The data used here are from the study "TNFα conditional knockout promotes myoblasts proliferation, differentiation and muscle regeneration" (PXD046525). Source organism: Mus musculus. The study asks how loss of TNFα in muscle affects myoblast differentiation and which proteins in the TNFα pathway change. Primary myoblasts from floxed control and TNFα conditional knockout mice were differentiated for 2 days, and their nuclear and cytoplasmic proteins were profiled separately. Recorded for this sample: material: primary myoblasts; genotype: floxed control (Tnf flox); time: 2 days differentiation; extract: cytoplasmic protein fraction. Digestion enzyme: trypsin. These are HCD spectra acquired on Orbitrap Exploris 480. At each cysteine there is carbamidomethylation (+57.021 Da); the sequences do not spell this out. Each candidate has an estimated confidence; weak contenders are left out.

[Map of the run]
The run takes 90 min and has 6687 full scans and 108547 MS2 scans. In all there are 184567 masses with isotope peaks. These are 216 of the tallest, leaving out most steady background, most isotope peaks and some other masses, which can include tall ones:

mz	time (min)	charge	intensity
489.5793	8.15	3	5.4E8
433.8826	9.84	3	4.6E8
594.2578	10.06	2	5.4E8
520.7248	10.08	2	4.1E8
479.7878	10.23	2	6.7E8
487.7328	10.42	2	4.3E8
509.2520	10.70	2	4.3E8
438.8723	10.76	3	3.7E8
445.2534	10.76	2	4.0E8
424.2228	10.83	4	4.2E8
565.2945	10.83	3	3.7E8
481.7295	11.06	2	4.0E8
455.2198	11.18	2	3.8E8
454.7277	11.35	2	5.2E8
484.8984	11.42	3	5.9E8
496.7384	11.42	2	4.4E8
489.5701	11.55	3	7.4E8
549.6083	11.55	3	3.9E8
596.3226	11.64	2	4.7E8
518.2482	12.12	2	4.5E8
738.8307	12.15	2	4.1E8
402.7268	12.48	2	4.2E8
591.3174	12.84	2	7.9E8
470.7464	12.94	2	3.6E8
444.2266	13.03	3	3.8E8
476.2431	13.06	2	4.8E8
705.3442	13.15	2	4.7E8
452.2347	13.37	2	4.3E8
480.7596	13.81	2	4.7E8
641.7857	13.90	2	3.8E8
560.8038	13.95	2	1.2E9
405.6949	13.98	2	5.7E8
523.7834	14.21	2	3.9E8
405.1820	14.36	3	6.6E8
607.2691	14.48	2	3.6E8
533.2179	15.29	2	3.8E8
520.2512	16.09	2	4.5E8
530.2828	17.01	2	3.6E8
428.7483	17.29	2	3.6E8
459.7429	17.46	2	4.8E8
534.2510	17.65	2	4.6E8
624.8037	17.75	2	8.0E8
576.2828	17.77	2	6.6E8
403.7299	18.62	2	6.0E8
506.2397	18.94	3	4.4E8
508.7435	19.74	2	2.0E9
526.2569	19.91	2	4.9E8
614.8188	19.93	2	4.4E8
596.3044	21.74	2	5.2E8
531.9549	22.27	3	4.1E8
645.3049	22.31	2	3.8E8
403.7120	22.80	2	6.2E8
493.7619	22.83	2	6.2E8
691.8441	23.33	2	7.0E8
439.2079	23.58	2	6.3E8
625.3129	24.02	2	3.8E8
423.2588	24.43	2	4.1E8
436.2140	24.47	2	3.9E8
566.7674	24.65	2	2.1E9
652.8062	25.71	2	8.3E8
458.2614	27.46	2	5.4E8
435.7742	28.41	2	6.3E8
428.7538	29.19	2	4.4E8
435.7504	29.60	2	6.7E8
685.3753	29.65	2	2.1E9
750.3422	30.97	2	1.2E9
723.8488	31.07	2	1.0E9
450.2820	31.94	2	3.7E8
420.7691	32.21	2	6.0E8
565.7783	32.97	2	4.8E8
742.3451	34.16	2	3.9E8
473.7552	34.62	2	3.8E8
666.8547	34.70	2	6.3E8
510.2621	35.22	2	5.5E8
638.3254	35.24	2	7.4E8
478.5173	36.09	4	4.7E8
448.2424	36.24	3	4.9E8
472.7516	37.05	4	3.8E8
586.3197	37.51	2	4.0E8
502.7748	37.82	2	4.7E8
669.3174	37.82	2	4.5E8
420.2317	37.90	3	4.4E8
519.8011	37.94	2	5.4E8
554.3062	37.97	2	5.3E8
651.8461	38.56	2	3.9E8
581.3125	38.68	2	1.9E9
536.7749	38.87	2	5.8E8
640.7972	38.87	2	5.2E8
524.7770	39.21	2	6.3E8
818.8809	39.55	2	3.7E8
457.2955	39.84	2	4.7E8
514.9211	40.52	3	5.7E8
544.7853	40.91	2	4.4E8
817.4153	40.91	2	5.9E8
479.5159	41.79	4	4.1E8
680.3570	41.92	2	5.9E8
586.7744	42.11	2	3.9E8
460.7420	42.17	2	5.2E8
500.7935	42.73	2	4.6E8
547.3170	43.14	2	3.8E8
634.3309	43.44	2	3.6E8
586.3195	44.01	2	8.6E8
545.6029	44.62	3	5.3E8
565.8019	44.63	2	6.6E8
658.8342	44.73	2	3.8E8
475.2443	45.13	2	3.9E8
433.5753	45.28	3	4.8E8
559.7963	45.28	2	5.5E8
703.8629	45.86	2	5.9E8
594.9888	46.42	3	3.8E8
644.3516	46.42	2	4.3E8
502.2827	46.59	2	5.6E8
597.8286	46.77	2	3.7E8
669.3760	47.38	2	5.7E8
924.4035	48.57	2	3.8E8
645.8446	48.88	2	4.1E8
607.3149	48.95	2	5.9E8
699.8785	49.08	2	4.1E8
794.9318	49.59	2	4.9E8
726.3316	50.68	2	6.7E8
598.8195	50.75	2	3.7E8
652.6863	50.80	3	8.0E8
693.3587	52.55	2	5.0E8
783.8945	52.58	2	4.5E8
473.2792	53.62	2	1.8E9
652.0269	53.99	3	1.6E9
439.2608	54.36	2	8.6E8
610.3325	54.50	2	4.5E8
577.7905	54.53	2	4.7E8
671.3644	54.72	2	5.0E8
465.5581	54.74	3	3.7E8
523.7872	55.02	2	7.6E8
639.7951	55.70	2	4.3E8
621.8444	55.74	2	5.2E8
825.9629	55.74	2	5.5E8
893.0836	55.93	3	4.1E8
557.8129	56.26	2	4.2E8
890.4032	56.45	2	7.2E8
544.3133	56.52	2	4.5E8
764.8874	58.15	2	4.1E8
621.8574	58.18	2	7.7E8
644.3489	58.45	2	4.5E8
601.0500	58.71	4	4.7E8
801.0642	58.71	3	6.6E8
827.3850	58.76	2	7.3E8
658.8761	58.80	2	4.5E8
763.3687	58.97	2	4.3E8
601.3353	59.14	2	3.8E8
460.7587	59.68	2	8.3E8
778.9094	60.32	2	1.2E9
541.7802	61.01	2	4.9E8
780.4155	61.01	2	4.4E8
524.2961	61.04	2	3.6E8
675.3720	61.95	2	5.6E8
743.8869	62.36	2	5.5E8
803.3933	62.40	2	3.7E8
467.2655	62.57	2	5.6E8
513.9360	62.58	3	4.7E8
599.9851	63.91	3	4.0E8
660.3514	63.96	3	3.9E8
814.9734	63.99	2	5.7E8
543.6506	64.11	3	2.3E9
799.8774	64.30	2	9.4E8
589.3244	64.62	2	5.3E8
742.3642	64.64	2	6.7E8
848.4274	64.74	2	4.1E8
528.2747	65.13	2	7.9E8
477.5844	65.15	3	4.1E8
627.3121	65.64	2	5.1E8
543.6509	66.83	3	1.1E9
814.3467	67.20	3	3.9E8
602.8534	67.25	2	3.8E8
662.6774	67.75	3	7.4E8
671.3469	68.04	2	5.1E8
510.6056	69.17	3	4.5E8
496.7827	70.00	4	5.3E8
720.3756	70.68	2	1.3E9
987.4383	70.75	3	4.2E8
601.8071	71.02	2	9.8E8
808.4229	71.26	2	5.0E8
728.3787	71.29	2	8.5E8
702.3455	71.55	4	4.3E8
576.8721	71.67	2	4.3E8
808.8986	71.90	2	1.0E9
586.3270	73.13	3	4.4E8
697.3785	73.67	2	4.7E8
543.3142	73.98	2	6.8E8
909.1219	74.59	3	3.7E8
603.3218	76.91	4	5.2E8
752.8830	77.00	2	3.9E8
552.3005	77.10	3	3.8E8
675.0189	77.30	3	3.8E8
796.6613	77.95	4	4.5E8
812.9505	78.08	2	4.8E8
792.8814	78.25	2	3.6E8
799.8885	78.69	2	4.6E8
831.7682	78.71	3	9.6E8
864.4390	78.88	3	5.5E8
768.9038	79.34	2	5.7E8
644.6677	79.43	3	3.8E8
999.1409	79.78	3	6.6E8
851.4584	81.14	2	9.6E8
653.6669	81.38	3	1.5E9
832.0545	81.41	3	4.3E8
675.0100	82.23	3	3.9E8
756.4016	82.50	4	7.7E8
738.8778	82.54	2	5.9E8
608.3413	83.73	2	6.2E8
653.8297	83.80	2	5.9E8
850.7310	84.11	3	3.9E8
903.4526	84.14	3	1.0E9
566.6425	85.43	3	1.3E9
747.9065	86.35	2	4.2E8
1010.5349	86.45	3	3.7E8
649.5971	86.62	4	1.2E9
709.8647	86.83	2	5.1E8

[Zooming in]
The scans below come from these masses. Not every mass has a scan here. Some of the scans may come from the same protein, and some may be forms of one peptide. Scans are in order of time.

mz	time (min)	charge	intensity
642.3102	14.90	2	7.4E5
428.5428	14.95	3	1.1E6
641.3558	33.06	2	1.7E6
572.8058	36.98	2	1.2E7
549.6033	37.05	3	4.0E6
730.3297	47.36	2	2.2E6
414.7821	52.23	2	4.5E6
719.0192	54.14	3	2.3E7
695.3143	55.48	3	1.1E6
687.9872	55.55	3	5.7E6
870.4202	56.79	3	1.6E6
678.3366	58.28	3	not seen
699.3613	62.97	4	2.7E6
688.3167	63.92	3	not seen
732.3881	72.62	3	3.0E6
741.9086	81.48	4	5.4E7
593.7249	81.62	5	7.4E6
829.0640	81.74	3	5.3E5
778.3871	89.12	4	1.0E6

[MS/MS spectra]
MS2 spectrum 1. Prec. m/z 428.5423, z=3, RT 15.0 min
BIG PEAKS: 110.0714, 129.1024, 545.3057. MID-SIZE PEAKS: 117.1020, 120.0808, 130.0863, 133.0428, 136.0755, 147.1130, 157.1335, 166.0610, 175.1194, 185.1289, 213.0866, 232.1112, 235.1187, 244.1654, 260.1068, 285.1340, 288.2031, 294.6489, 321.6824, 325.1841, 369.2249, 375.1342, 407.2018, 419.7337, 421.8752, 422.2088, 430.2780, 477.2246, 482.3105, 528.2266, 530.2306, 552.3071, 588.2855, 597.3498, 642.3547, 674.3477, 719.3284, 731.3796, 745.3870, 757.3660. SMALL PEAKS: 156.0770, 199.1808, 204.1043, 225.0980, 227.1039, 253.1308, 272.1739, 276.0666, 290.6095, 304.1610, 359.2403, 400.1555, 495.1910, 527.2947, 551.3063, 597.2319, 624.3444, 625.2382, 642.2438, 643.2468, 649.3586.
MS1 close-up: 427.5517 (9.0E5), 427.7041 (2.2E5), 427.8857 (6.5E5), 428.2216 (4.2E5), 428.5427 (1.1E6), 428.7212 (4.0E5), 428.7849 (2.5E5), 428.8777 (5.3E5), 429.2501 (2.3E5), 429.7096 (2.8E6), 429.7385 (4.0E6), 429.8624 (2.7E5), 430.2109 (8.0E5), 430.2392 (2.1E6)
Explained peaks:
y1+ 175.1194
y2+ 288.2031
y3+ 359.2403
y4+ 430.2780
y5+ 545.3057
y6+ 642.3547
y6++ 321.6824
b2+ 285.1340
b4+ 528.2266
y5-H2O+ 527.2947
y6-H2O+ 624.3444
b5-NH3+ 625.2382
Imm-H 110.0714
Imm-F 120.0808
Possible sequences:
#1 FHDQNPDAALR: near certain
Source protein: Coatomer subunit epsilon (Cope, O89079)

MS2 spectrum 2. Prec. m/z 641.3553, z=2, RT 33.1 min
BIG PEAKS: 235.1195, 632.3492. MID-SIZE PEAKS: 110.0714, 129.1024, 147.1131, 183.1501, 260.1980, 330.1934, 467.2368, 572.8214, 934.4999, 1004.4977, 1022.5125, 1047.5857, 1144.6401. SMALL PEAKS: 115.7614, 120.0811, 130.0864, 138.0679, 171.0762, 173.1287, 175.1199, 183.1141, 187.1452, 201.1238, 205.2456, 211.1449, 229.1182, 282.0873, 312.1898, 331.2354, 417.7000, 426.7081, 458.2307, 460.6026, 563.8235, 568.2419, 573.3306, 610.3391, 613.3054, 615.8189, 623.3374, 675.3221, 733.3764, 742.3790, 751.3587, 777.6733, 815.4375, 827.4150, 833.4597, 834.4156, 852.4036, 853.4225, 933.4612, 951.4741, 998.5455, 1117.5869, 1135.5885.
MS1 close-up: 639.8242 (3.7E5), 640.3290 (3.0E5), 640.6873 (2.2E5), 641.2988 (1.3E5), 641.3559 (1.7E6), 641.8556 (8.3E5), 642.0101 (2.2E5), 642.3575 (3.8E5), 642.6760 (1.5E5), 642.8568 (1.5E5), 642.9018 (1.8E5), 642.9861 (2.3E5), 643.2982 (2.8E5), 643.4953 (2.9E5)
Explained peaks:
y1+ 147.1131
y2+ 260.1980
y3+ 331.2354
y9+ 833.4597
y10+ 934.4999
y11+ 1047.5857
y12+ 1144.6401
y12++ 572.8214
b2+ 235.1195
b8+ 751.3587
b9+ 852.4036
b9++ 426.7081
b10+ 951.4741
b11+ 1022.5125
b12+ 1135.5885
y1-H2O+ 129.1024
y1-NH3+ 130.0864
y9-H2O+ 815.4375
y12-H2O++ 563.8235
b3-H2O+ 330.1934
b9-H2O++ 417.7000
b10-H2O+ 933.4612
b10-H2O++ 467.2368
b11-H2O+ 1004.4977
b12-H2O+ 1117.5869
parent-H2O++ 632.3492
int TV-CO 173.1287
int TV-H2O 183.1141
int PL-CO 183.1501
int TV 201.1238
int PL 211.1449
int PLT 312.1898
Imm-H 110.0714
Possible sequences:
#1 HPLTGGGMTVALK: near certain
Source protein: Squalene monooxygenase (Sqle, P52019)

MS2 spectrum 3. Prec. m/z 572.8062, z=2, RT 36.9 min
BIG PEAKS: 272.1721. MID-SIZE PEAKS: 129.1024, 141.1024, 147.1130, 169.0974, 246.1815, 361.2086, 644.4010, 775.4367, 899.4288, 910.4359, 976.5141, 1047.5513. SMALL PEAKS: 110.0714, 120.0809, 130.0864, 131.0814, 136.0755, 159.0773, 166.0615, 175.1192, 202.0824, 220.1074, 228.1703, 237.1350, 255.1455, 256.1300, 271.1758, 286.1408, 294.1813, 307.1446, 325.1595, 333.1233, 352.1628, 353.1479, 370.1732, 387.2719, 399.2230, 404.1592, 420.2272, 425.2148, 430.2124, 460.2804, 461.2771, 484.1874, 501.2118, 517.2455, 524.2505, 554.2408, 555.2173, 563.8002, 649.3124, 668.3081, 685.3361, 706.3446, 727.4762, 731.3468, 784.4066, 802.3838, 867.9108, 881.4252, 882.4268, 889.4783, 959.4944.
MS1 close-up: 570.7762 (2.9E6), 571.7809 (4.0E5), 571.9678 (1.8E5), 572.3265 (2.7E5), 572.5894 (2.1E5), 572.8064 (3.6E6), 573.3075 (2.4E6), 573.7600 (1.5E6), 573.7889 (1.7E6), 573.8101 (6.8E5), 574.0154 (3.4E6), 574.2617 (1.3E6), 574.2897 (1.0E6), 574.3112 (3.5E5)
Explained peaks: nothing assigned
Possible sequences: none found

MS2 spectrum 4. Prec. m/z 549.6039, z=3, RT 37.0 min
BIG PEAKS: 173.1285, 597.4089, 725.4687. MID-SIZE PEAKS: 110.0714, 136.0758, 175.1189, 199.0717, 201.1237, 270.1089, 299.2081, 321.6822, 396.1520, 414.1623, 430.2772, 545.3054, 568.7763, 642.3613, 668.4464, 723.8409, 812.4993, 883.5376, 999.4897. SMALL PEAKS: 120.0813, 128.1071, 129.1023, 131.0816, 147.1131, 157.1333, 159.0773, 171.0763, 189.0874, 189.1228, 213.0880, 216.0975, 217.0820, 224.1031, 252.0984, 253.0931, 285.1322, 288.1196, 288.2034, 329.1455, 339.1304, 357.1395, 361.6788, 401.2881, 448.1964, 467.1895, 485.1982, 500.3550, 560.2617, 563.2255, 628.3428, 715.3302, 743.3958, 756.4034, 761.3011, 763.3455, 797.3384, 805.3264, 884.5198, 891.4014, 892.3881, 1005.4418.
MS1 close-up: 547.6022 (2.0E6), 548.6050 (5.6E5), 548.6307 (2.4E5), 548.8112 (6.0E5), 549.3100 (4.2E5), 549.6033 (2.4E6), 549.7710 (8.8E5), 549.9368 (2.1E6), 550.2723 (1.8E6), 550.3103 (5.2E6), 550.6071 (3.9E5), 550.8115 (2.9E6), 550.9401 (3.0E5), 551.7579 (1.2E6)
Relative to scan 1, this peptide measures about 363.18 Da heavier. The peaks in common include that scan's y1+, y2+, y4+, y5+, y6+ and y6++. Shifted by that mass: that scan's b4+ to 891.4014 (b7+ here).
Explained peaks:
y1+ 175.1189
y2+ 288.2034
y4+ 430.2772
y5+ 545.3054
y6+ 642.3613
y6++ 321.6822
y7+ 756.4034
y9+ 999.4897
y10++ 568.7763
y12++ 723.8409
b2+ 201.1237
b6+ 763.3455
b7+ 891.4014
b8+ 1005.4418
y10-NH3++ 560.2617
y12-NH3++ 715.3302
a2+ 173.1285
int YFH 448.1964
int YFHD 563.2255
Imm-H 110.0714
Imm-F 120.0813
Imm-Y 136.0758
Possible sequences:
#1 SIYFHDQNPDAALR: near certain
Source protein: Coatomer subunit epsilon (Cope, O89079)

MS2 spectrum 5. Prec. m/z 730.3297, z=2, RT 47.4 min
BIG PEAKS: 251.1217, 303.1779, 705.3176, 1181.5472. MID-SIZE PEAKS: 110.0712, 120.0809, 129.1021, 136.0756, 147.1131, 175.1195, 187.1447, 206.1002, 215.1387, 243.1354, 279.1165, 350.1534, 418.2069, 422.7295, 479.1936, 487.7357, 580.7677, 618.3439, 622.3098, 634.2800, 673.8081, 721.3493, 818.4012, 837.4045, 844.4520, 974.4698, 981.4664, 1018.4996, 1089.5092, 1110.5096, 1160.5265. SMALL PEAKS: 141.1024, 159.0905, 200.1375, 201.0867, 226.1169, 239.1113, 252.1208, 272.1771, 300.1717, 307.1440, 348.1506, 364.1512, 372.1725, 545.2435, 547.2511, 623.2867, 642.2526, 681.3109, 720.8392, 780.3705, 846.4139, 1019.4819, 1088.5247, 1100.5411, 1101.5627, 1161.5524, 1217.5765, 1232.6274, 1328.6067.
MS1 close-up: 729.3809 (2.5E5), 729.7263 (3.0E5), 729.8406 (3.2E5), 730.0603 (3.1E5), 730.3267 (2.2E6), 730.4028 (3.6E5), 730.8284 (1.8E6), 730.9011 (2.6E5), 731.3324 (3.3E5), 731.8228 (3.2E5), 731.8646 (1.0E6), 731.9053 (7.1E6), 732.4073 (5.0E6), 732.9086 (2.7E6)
Explained peaks:
y1+ 175.1195
y2+ 303.1779
y3+ 418.2069
y4+ 547.2511
y5+ 634.2800
y6+ 705.3176
y7+ 818.4012
y8+ 981.4664
y9+ 1110.5096
y10+ 1181.5472
y11+ 1328.6067
b2+ 279.1165
b3+ 350.1534
b4+ 479.1936
a2+ 251.1217
int AE 201.0867
int AEY 364.1512
Imm-F 120.0809
Imm-Y 136.0756
Possible sequences:
#1 MFAEYLASEN[Deamidated]QR: near certain
Source protein: Coatomer subunit epsilon (Cope, O89079)

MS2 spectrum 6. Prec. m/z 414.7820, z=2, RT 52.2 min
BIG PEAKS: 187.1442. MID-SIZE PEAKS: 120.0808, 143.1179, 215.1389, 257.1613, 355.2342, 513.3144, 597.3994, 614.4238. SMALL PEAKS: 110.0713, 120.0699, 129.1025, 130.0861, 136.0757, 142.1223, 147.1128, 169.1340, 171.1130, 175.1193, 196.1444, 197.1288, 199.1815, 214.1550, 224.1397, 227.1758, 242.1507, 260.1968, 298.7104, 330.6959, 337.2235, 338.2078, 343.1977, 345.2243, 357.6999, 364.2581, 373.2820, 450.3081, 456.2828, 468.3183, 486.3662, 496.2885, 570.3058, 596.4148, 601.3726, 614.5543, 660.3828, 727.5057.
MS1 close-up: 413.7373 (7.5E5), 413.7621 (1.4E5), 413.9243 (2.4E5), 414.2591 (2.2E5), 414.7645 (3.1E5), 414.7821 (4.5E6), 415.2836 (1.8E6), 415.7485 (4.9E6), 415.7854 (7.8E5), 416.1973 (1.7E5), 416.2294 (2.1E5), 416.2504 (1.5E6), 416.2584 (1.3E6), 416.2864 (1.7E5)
Explained peaks:
y1+ 147.1128
y2+ 260.1968
y3+ 373.2820
y4+ 486.3662
y5+ 614.4238
y6+ 727.5057
y6++ 364.2581
b2+ 215.1389
b3+ 343.1977
b4+ 456.2828
y1-H2O+ 129.1025
y1-NH3+ 130.0861
y5-NH3+ 597.3994
b2-H2O+ 197.1288
a2+ 187.1442
int IL-CO 199.1815
int IQ-CO 214.1550
int IL 227.1758
int IQ 242.1507
int IQI 355.2342
int IQIL 468.3183
Possible sequences:
#1 TIQILLK: near certain
Source protein: Coatomer subunit epsilon (Cope, O89079)

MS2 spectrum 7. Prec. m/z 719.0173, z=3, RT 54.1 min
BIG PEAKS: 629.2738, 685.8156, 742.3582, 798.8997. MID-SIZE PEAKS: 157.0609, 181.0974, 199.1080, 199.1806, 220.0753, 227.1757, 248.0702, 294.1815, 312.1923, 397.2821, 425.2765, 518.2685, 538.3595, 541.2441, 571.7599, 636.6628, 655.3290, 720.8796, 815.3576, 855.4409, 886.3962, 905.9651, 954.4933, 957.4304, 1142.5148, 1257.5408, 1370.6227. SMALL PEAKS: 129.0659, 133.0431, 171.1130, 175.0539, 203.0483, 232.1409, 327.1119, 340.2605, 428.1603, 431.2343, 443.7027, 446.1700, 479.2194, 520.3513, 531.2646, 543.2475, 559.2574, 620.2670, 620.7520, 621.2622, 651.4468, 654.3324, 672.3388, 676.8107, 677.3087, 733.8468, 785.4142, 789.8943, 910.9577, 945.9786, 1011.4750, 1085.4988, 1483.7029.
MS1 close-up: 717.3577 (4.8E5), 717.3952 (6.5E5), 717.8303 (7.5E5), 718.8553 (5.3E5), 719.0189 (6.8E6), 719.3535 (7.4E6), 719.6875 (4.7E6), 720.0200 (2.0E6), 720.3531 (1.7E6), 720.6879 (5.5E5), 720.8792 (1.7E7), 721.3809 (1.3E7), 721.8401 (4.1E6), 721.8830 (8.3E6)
Explained peaks:
y2+ 232.1409
y4+ 431.2343
y5+ 518.2685
y6+ 655.3290
y7+ 815.3576
y8+ 886.3962
y8++ 443.7027
y9+ 957.4304
y9++ 479.2194
y10+ 1085.4988
y10++ 543.2475
y11+ 1142.5148
y11++ 571.7599
y12+ 1257.5408
y12++ 629.2738
y13+ 1370.6227
y13++ 685.8156
y14+ 1483.7029
y14++ 742.3582
y15++ 798.8997
y16++ 855.4409
y17++ 905.9651
y18++ 954.4933
y18+++ 636.6628
b2+ 248.0702
b4+ 446.1700
b5+ 559.2574
b6+ 672.3388
y12-H2O++ 620.2670
y13-H2O++ 676.8107
y13-NH3++ 677.3087
y14-NH3++ 733.8468
y15-H2O++ 789.8943
y18-NH3++ 945.9786
b3-H2O+ 327.1119
b4-H2O+ 428.1603
b5-H2O+ 541.2441
b6-H2O+ 654.3324
a1+ 133.0431
a2+ 220.0753
int PT-CO 171.1130
int PT-H2O 181.0974
int PT 199.1080
int LL-CO 199.1806
int LL 227.1757
int PTL-H2O 294.1815
int PTL 312.1923
int LLL 340.2605
int PTLL 425.2765
int PTLLL 538.3595
int PTLLLL 651.4468
Possible sequences:
#1 CSPTLLLLN[Deamidated]GQAACHSAQGR: near certain
Source protein: Coatomer subunit epsilon (Cope, O89079)

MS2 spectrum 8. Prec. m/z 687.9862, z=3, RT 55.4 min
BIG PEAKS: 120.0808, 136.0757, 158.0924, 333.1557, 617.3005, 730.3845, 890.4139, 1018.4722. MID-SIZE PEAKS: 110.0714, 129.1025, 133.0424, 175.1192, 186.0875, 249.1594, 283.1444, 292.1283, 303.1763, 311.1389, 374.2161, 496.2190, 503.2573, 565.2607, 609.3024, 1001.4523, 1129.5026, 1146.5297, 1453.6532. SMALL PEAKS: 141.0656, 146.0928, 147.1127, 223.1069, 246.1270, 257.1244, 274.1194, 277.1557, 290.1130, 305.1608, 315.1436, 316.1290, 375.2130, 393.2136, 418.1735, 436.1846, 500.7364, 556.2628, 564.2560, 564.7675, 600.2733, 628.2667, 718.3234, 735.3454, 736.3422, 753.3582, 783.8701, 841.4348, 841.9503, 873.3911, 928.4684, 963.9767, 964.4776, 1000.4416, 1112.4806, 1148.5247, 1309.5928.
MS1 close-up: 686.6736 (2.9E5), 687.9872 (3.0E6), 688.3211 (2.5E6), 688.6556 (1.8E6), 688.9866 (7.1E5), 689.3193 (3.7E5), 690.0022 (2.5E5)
Explained peaks:
y1+ 175.1192
y2+ 303.1763
y3+ 374.2161
y4+ 503.2573
y5+ 617.3005
y6+ 730.3845
y7+ 890.4139
y8+ 1018.4722
y9+ 1146.5297
y10+ 1309.5928
y12+ 1453.6532
y13++ 783.8701
b2+ 186.0875
b3+ 333.1557
b4+ 496.2190
b5+ 609.3024
b7+ 753.3582
y5-NH3+ 600.2733
y7-NH3+ 873.3911
y8-NH3+ 1001.4523
y8-H2O++ 500.7364
y9-NH3+ 1129.5026
y9-H2O++ 564.7675
y9-NH3++ 565.2607
y12-H2O++ 718.3234
b3-H2O+ 315.1436
b3-NH3+ 316.1290
b7-H2O+ 735.3454
a2+ 158.0924
a3+ 305.1608
int CI-CO 246.1270
int YI-CO 249.1594
int QQ 257.1244
int CI 274.1194
int YI 277.1557
int FY-CO 283.1444
int YQ 292.1283
int FY 311.1389
int GSYQ 436.1846
Imm-F 120.0808
Imm-C(cam) 133.0424
Imm-Y 136.0757
Possible sequences:
#1 NAFYIGSYQQCINEAQR: near certain
Source protein: Coatomer subunit epsilon (Cope, O89079)

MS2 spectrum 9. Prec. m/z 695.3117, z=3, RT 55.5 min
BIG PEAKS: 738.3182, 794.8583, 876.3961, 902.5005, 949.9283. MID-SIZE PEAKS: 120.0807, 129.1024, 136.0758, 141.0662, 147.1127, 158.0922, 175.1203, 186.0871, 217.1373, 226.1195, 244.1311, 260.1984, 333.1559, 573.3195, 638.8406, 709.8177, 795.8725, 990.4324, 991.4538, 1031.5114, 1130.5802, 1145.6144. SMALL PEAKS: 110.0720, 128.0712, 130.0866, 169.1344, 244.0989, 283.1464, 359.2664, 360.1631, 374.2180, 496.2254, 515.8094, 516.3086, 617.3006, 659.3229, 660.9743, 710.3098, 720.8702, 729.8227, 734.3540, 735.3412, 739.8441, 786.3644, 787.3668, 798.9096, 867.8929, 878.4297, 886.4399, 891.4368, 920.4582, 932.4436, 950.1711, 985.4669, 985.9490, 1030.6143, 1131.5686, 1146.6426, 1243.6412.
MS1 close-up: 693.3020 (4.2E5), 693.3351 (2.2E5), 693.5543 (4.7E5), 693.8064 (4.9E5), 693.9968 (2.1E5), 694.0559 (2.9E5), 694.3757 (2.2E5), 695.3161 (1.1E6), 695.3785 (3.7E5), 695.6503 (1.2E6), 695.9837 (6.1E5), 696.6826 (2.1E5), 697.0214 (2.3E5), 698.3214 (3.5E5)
Explained peaks: nothing assigned
Possible sequences: unknown

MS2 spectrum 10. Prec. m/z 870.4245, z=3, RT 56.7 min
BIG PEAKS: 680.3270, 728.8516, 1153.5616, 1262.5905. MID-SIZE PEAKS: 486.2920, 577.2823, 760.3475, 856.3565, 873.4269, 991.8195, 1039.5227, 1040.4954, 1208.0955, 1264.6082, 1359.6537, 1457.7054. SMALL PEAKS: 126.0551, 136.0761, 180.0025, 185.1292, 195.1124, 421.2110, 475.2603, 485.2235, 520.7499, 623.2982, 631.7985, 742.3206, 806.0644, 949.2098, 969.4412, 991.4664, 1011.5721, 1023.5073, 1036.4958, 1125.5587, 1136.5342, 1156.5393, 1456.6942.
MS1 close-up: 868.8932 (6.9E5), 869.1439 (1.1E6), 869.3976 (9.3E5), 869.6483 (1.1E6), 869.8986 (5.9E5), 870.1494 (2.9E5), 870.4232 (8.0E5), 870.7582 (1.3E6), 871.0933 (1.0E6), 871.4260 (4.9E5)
Explained peaks:
y6+ 760.3475
y7+ 873.4269
y8+ 1036.4958
y10+ 1262.5905
y10++ 631.7985
y11+ 1359.6537
y11++ 680.3270
y12+ 1456.6942
y12++ 728.8516
y20++ 1156.5393
b2+ 185.1292
b10+ 1039.5227
b11+ 1153.5616
b11++ 577.2823
b11-NH3+ 1136.5342
int PP 195.1124
int PPPE 421.2110
Imm-Y 136.0761
y12+ M+1 1457.7054
Possible sequences:
#1 LALPGHAESYNPPPEYLPTEEER: very likely
Source protein: Ribosome biogenesis protein BOP1 (Bop1, P97452)

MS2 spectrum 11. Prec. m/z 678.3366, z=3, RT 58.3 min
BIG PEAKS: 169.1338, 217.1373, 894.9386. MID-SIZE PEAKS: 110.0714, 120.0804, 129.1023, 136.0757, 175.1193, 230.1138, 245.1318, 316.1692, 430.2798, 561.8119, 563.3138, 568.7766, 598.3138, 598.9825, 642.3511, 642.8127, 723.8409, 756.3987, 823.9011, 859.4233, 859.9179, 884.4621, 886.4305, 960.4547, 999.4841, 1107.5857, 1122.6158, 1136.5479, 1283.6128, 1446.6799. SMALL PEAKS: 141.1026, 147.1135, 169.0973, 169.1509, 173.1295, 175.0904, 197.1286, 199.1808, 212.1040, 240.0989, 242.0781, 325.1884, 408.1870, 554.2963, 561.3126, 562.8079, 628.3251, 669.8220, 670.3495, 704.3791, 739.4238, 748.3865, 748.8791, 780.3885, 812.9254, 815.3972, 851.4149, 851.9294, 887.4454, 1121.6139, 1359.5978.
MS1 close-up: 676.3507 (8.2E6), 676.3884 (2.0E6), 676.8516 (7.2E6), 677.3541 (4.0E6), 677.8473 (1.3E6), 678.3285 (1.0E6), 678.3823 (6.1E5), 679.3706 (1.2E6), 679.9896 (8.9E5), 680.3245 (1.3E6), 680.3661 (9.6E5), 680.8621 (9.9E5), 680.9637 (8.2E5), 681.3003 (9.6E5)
Compared with scan 4, this peptide measures about 386.20 Da heavier. The peaks in common include scan 4's y1+, y4+, y6+, y7+, y9+, y10++ and y12++.
Explained peaks:
y1+ 175.1193
y4+ 430.2798
y6+ 642.3511
y7+ 756.3987
y8+ 884.4621
y9+ 999.4841
y10+ 1136.5479
y10++ 568.7766
y11+ 1283.6128
y12+ 1446.6799
y12++ 723.8409
y13++ 780.3885
y14++ 823.9011
y15++ 859.4233
y16++ 894.9386
y17++ 960.4547
b2+ 245.1318
b3+ 316.1692
y14-NH3++ 815.3972
y16-NH3++ 886.4305
a2+ 217.1373
int NP 212.1040
int AAS 230.1138
Imm-H 110.0714
Imm-F 120.0804
Imm-Y 136.0757
y15++ M+1 859.9179
Possible sequences:
#1 LMAASIYFHDQNPDAALR: near certain
Source protein: Coatomer subunit epsilon (Cope, O89079)

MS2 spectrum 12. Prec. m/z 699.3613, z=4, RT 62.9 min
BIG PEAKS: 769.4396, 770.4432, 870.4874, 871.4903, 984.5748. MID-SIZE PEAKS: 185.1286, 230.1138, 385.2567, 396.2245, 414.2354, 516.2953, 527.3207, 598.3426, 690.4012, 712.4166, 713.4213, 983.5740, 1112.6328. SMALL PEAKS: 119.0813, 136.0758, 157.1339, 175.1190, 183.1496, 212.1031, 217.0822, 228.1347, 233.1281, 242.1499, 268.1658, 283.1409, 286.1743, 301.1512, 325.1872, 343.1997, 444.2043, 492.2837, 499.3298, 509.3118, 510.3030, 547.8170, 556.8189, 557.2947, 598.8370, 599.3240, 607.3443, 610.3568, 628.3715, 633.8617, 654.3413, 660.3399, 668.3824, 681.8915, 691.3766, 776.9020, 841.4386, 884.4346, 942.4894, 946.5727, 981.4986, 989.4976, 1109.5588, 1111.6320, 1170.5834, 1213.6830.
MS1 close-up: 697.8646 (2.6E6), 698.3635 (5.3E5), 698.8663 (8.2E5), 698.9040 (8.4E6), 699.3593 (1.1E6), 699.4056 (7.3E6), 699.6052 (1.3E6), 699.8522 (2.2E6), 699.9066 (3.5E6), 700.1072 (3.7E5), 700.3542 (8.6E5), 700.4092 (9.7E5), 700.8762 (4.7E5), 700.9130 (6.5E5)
Explained peaks:
y1+ 175.1190
y9+ 981.4986
y10+ 1109.5588
y16++ 884.4346
y18++ 989.4976
b2+ 217.0822
b4+ 444.2043
b5+ 557.2947
b6+ 654.3413
y12-NH3++ 660.3399
Imm-Y 136.0758
Possible sequences:
#1 SEVQIPYPLSETNQVQSGIAFHHGR: likely
Source protein: Squalene monooxygenase (Sqle, P52019), if the peptide is right

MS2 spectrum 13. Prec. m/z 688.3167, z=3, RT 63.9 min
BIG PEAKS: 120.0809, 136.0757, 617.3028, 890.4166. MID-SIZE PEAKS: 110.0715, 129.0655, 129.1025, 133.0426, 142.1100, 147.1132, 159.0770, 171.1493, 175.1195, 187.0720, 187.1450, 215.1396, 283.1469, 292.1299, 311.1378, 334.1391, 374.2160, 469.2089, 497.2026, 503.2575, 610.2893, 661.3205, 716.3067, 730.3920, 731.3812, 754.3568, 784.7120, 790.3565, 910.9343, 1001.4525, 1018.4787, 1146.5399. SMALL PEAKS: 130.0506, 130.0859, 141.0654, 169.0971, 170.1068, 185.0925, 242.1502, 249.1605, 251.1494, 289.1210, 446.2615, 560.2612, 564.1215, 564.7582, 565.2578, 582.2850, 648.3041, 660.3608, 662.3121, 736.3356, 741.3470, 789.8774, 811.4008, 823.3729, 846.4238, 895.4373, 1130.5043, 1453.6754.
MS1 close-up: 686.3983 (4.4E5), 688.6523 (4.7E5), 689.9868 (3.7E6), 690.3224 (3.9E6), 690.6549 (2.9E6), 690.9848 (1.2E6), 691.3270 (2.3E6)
Against scan 8, the neutral mass is about 0.99 Da heavier. Shared peaks include that scan's y1+, y3+, y4+, y5+, y6+, y7+, y8+ and y9+. Shifted by that mass: that scan's b3+ to 334.1391, b4+ to 497.2026, b5+ to 610.2893.
Explained peaks:
y1+ 175.1195
y3+ 374.2160
y4+ 503.2575
y5+ 617.3028
y6+ 730.3920
y7+ 890.4166
y8+ 1018.4787
y9+ 1146.5399
b2+ 187.0720
b3+ 334.1391
b4+ 497.2026
b5+ 610.2893
y8-NH3+ 1001.4525
y9-NH3++ 565.2578
b7-H2O+ 736.3356
a2+ 159.0770
a4+ 469.2089
int FY-CO 283.1469
int YQ 292.1299
int FY 311.1378
Imm-F 120.0809
Imm-C(cam) 133.0426
Imm-Y 136.0757
Possible sequences:
#1 N[Deamidated]AFYIGSYQQCINEAQR: near certain
Source protein: Coatomer subunit epsilon (Cope, O89079)

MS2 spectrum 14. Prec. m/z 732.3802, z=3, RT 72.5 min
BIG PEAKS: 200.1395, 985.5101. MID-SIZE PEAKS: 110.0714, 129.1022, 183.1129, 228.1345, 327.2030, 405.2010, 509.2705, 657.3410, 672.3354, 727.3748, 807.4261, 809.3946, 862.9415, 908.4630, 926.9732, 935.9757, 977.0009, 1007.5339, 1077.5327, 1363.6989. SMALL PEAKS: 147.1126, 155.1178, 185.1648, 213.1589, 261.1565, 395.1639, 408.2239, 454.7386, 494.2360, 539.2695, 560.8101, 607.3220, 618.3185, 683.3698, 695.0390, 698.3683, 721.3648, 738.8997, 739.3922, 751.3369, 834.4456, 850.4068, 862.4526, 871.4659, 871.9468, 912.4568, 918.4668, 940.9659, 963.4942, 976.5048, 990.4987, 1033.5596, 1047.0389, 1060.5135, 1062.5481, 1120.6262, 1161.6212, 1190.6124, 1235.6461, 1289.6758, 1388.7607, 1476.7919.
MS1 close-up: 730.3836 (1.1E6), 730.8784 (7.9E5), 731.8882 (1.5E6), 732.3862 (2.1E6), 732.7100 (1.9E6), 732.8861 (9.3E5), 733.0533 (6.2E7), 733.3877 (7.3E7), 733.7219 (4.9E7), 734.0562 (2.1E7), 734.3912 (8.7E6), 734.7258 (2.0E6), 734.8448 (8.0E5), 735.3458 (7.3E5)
Explained peaks: nothing assigned
Possible sequences: not identified
Several fragments fit a peptide of similar m/z: NLVEQHIQDIVVHYTFNK/3 at m/z 733.05, with y1+ 147.1126, b2+ 228.1345, y2+ 261.1565, b3+ 327.2030, y3+ 408.2239, y4+ 509.2705, y5+ 672.3354, b6+ 721.3648, y6+ 809.3946, b7+ 834.4456, y7+ 908.4630, y8+ 1007.5339, b9+ 1077.5327, b10+ 1190.6124, y10+ 1235.6461, y11+ 1363.6989, b12+ 1388.7607, y12+ 1476.7919

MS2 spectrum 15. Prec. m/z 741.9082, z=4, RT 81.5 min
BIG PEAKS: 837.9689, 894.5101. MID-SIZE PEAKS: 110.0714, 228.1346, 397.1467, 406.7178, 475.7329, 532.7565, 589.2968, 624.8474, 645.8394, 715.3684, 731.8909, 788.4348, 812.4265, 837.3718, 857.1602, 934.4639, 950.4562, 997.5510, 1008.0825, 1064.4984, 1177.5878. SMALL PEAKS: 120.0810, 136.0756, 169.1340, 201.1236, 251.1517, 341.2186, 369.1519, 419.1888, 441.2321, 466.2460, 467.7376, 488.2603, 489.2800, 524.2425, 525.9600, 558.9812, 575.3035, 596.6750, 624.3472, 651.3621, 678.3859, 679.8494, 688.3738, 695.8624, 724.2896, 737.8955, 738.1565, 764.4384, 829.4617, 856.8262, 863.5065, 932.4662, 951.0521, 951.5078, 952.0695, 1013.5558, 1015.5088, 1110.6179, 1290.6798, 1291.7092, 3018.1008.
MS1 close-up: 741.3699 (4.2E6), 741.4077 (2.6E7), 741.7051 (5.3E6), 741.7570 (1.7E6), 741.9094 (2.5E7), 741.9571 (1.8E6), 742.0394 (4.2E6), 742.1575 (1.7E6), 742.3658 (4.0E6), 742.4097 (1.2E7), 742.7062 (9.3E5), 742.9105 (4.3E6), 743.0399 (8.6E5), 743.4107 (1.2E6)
Explained peaks:
y4+ 489.2800
y6+ 715.3684
y7+ 812.4265
y7++ 406.7178
y9+ 997.5510
y10+ 1110.6179
y11++ 624.3472
y12++ 688.3738
y13++ 731.8909
y13+++ 488.2603
y14++ 788.4348
y14+++ 525.9600
y15++ 837.9689
y15+++ 558.9812
y16++ 894.5101
y16+++ 596.6750
y17++ 951.0521
y18++ 1008.0825
y23+++ 856.8262
b4+ 397.1467
b7+ 724.2896
b8+ 837.3718
b8++ 419.1888
b9+ 950.4562
b9++ 475.7329
b10+ 1064.4984
b10++ 532.7565
b11+ 1177.5878
b11++ 589.2968
b12+ 1290.6798
b12++ 645.8394
y15-NH3++ 829.4617
b10-NH3++ 524.2425
a4+ 369.1519
int LS 201.1236
int IN 228.1346
int HL 251.1517
int LIN 341.2186
int PETL 441.2321
Imm-H 110.0714
y11++ M+1 624.8474
y23+++ M+1 857.1602
Possible sequences:
#1 DSGHPETLINLIVLSQHLGKPPEVTNR: very likely
Source protein: Coatomer subunit epsilon (Cope, O89079)

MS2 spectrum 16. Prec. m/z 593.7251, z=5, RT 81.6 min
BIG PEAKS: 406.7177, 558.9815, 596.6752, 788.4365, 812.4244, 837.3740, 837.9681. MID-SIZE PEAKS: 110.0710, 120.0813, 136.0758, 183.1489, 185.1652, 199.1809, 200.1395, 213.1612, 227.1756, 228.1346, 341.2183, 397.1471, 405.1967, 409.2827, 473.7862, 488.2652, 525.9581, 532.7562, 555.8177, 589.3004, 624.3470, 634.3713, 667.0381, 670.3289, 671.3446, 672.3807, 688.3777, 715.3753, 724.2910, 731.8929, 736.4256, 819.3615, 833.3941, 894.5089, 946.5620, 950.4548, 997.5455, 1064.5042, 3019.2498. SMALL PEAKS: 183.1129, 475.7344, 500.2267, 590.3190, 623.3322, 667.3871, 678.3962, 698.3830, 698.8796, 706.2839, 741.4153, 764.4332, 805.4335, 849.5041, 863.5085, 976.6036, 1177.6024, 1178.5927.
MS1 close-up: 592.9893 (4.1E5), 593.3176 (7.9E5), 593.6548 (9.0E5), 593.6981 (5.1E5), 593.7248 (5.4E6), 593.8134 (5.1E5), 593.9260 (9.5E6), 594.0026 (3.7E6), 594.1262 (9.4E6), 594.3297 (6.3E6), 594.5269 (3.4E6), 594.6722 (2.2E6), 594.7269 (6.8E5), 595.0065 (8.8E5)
The same neutral mass as scan 15, at another charge and at about the same time. Shared peaks include scan 15's y13++, y13+++, y14++, y14+++, y15++, y15+++, y16++ and y16+++.
Explained peaks:
y6+ 715.3753
y7+ 812.4244
y7++ 406.7177
y9+ 997.5455
y10++ 555.8177
y11++ 624.3470
y12++ 688.3777
y13++ 731.8929
y13+++ 488.2652
y14++ 788.4365
y14+++ 525.9581
y15++ 837.9681
y15+++ 558.9815
y16++ 894.5089
y16+++ 596.6752
y17+++ 634.3713
y18+++ 672.3807
b4+ 397.1471
b7+ 724.2910
b8+ 837.3740
b9+ 950.4548
b9++ 475.7344
b10+ 1064.5042
b10++ 532.7562
b11++ 589.3004
b7-H2O+ 706.2839
b8-H2O+ 819.3615
parent-NH3^5 590.3190
int IV-CO 185.1652
int LI-CO 199.1809
int IN-CO 200.1395
int IV 213.1612
int LI 227.1756
int IN 228.1346
int LIN 341.2183
Imm-H 110.0710
Possible sequences:
#1 DSGHPETLINLIVLSQHLGKPPEVTNR: near certain
Source protein: Coatomer subunit epsilon (Cope, O89079)

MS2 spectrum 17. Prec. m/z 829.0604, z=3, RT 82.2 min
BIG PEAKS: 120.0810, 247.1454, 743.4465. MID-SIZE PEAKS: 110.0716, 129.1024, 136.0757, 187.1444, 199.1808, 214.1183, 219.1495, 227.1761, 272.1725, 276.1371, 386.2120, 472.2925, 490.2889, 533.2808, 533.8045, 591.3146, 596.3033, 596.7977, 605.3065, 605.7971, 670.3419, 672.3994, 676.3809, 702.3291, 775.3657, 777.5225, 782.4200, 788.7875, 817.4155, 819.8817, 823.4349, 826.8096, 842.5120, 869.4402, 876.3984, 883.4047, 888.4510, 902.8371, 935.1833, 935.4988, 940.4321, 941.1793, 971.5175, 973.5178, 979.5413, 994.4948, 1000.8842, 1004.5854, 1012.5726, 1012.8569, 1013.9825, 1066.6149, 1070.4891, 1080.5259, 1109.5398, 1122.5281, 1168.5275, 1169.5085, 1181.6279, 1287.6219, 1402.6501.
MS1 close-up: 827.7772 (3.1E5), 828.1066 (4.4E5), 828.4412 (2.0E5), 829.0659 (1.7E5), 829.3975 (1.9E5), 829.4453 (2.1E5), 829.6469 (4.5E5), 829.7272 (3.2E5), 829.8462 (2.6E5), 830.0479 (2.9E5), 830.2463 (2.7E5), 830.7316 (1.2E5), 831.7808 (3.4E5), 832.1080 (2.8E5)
Explained peaks:
y2+ 272.1725
y3+ 386.2120
y4+ 533.2808
y5+ 670.3419
y6+ 817.4155
y7+ 888.4510
y11+ 1287.6219
y12+ 1402.6501
y13++ 775.3657
y18++ 1070.4891
b2+ 247.1454
a2+ 219.1495
Imm-H 110.0716
Imm-F 120.0810
Possible sequences:
#1 FVVNFQNSFN[Deamidated]GNDIAFHFNPR: very likely
Source protein: Galectin-9 (Lgals9, O08573)

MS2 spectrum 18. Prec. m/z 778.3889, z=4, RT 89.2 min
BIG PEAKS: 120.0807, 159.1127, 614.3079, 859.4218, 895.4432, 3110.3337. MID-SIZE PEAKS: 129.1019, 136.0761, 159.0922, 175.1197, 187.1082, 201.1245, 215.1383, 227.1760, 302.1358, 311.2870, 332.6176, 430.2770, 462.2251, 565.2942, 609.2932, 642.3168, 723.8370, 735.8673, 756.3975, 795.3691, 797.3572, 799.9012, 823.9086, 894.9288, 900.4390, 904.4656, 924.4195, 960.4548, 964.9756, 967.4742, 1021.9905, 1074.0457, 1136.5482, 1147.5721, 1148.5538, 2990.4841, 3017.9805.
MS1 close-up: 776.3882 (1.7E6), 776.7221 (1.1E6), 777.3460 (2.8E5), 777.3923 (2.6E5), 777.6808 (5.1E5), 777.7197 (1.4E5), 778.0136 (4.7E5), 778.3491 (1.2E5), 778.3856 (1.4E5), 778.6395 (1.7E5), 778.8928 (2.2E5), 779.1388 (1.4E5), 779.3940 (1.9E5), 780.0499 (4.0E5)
Against scan 11, the neutral mass is about 1077.54 Da heavier. Shared peaks include scan 11's y4+, y7+, y10+, y12++, y14++, y15++, y16++ and y17++.
Explained peaks:
y1+ 175.1197
y4+ 430.2770
y7+ 756.3975
y10+ 1136.5482
y11++ 642.3168
y12++ 723.8370
y14++ 823.9086
y15++ 859.4218
y16++ 894.9288
y17++ 960.4548
b2+ 187.1082
b3+ 302.1358
a2+ 159.1127
int VT 201.1245
int LL 227.1760
Imm-F 120.0807
Imm-Y 136.0761
Possible sequences:
#1 SVDVTNTTFLLMAASIYFHDQNPDAALR: very likely
Source protein: Coatomer subunit epsilon (Cope, O89079)

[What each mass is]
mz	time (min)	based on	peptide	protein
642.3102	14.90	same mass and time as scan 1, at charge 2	FHDQNPDAALR	Cope
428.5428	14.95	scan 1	FHDQNPDAALR	Cope
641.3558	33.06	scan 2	HPLTGGGMTVALK	Sqle
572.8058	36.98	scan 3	unknown	-
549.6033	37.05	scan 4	SIYFHDQNPDAALR	Cope
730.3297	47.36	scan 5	MFAEYLASEN[Deamidated]QR	Cope
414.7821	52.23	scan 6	TIQILLK	Cope
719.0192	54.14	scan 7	CSPTLLLLN[Deamidated]GQAACHSAQGR	Cope
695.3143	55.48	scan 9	unknown	-
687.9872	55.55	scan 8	NAFYIGSYQQCINEAQR	Cope
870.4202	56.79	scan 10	LALPGHAESYNPPPEYLPTEEER	Bop1
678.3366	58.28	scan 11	LMAASIYFHDQNPDAALR	Cope
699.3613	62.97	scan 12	SEVQIPYPLSETNQVQSGIAFHHGR (uncertain)	Sqle, if the peptide is right
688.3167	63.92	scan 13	N[Deamidated]AFYIGSYQQCINEAQR	Cope
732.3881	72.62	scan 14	unknown	-
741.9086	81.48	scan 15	DSGHPETLINLIVLSQHLGKPPEVTNR	Cope
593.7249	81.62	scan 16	DSGHPETLINLIVLSQHLGKPPEVTNR	Cope
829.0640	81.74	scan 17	FVVNFQNSFN[Deamidated]GNDIAFHFNPR	Lgals9
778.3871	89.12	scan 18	SVDVTNTTFLLMAASIYFHDQNPDAALR	Cope

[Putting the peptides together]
- Scans 1, 4, 5, 6, 7, 8, 11, 13, 15, 16 and 18: 9 peptides of Coatomer subunit epsilon (Cope, O89079). These scans cover residues 24-40, 86-97, 111-138, 152-158, 212-231 and 246-272 of its 308 residues.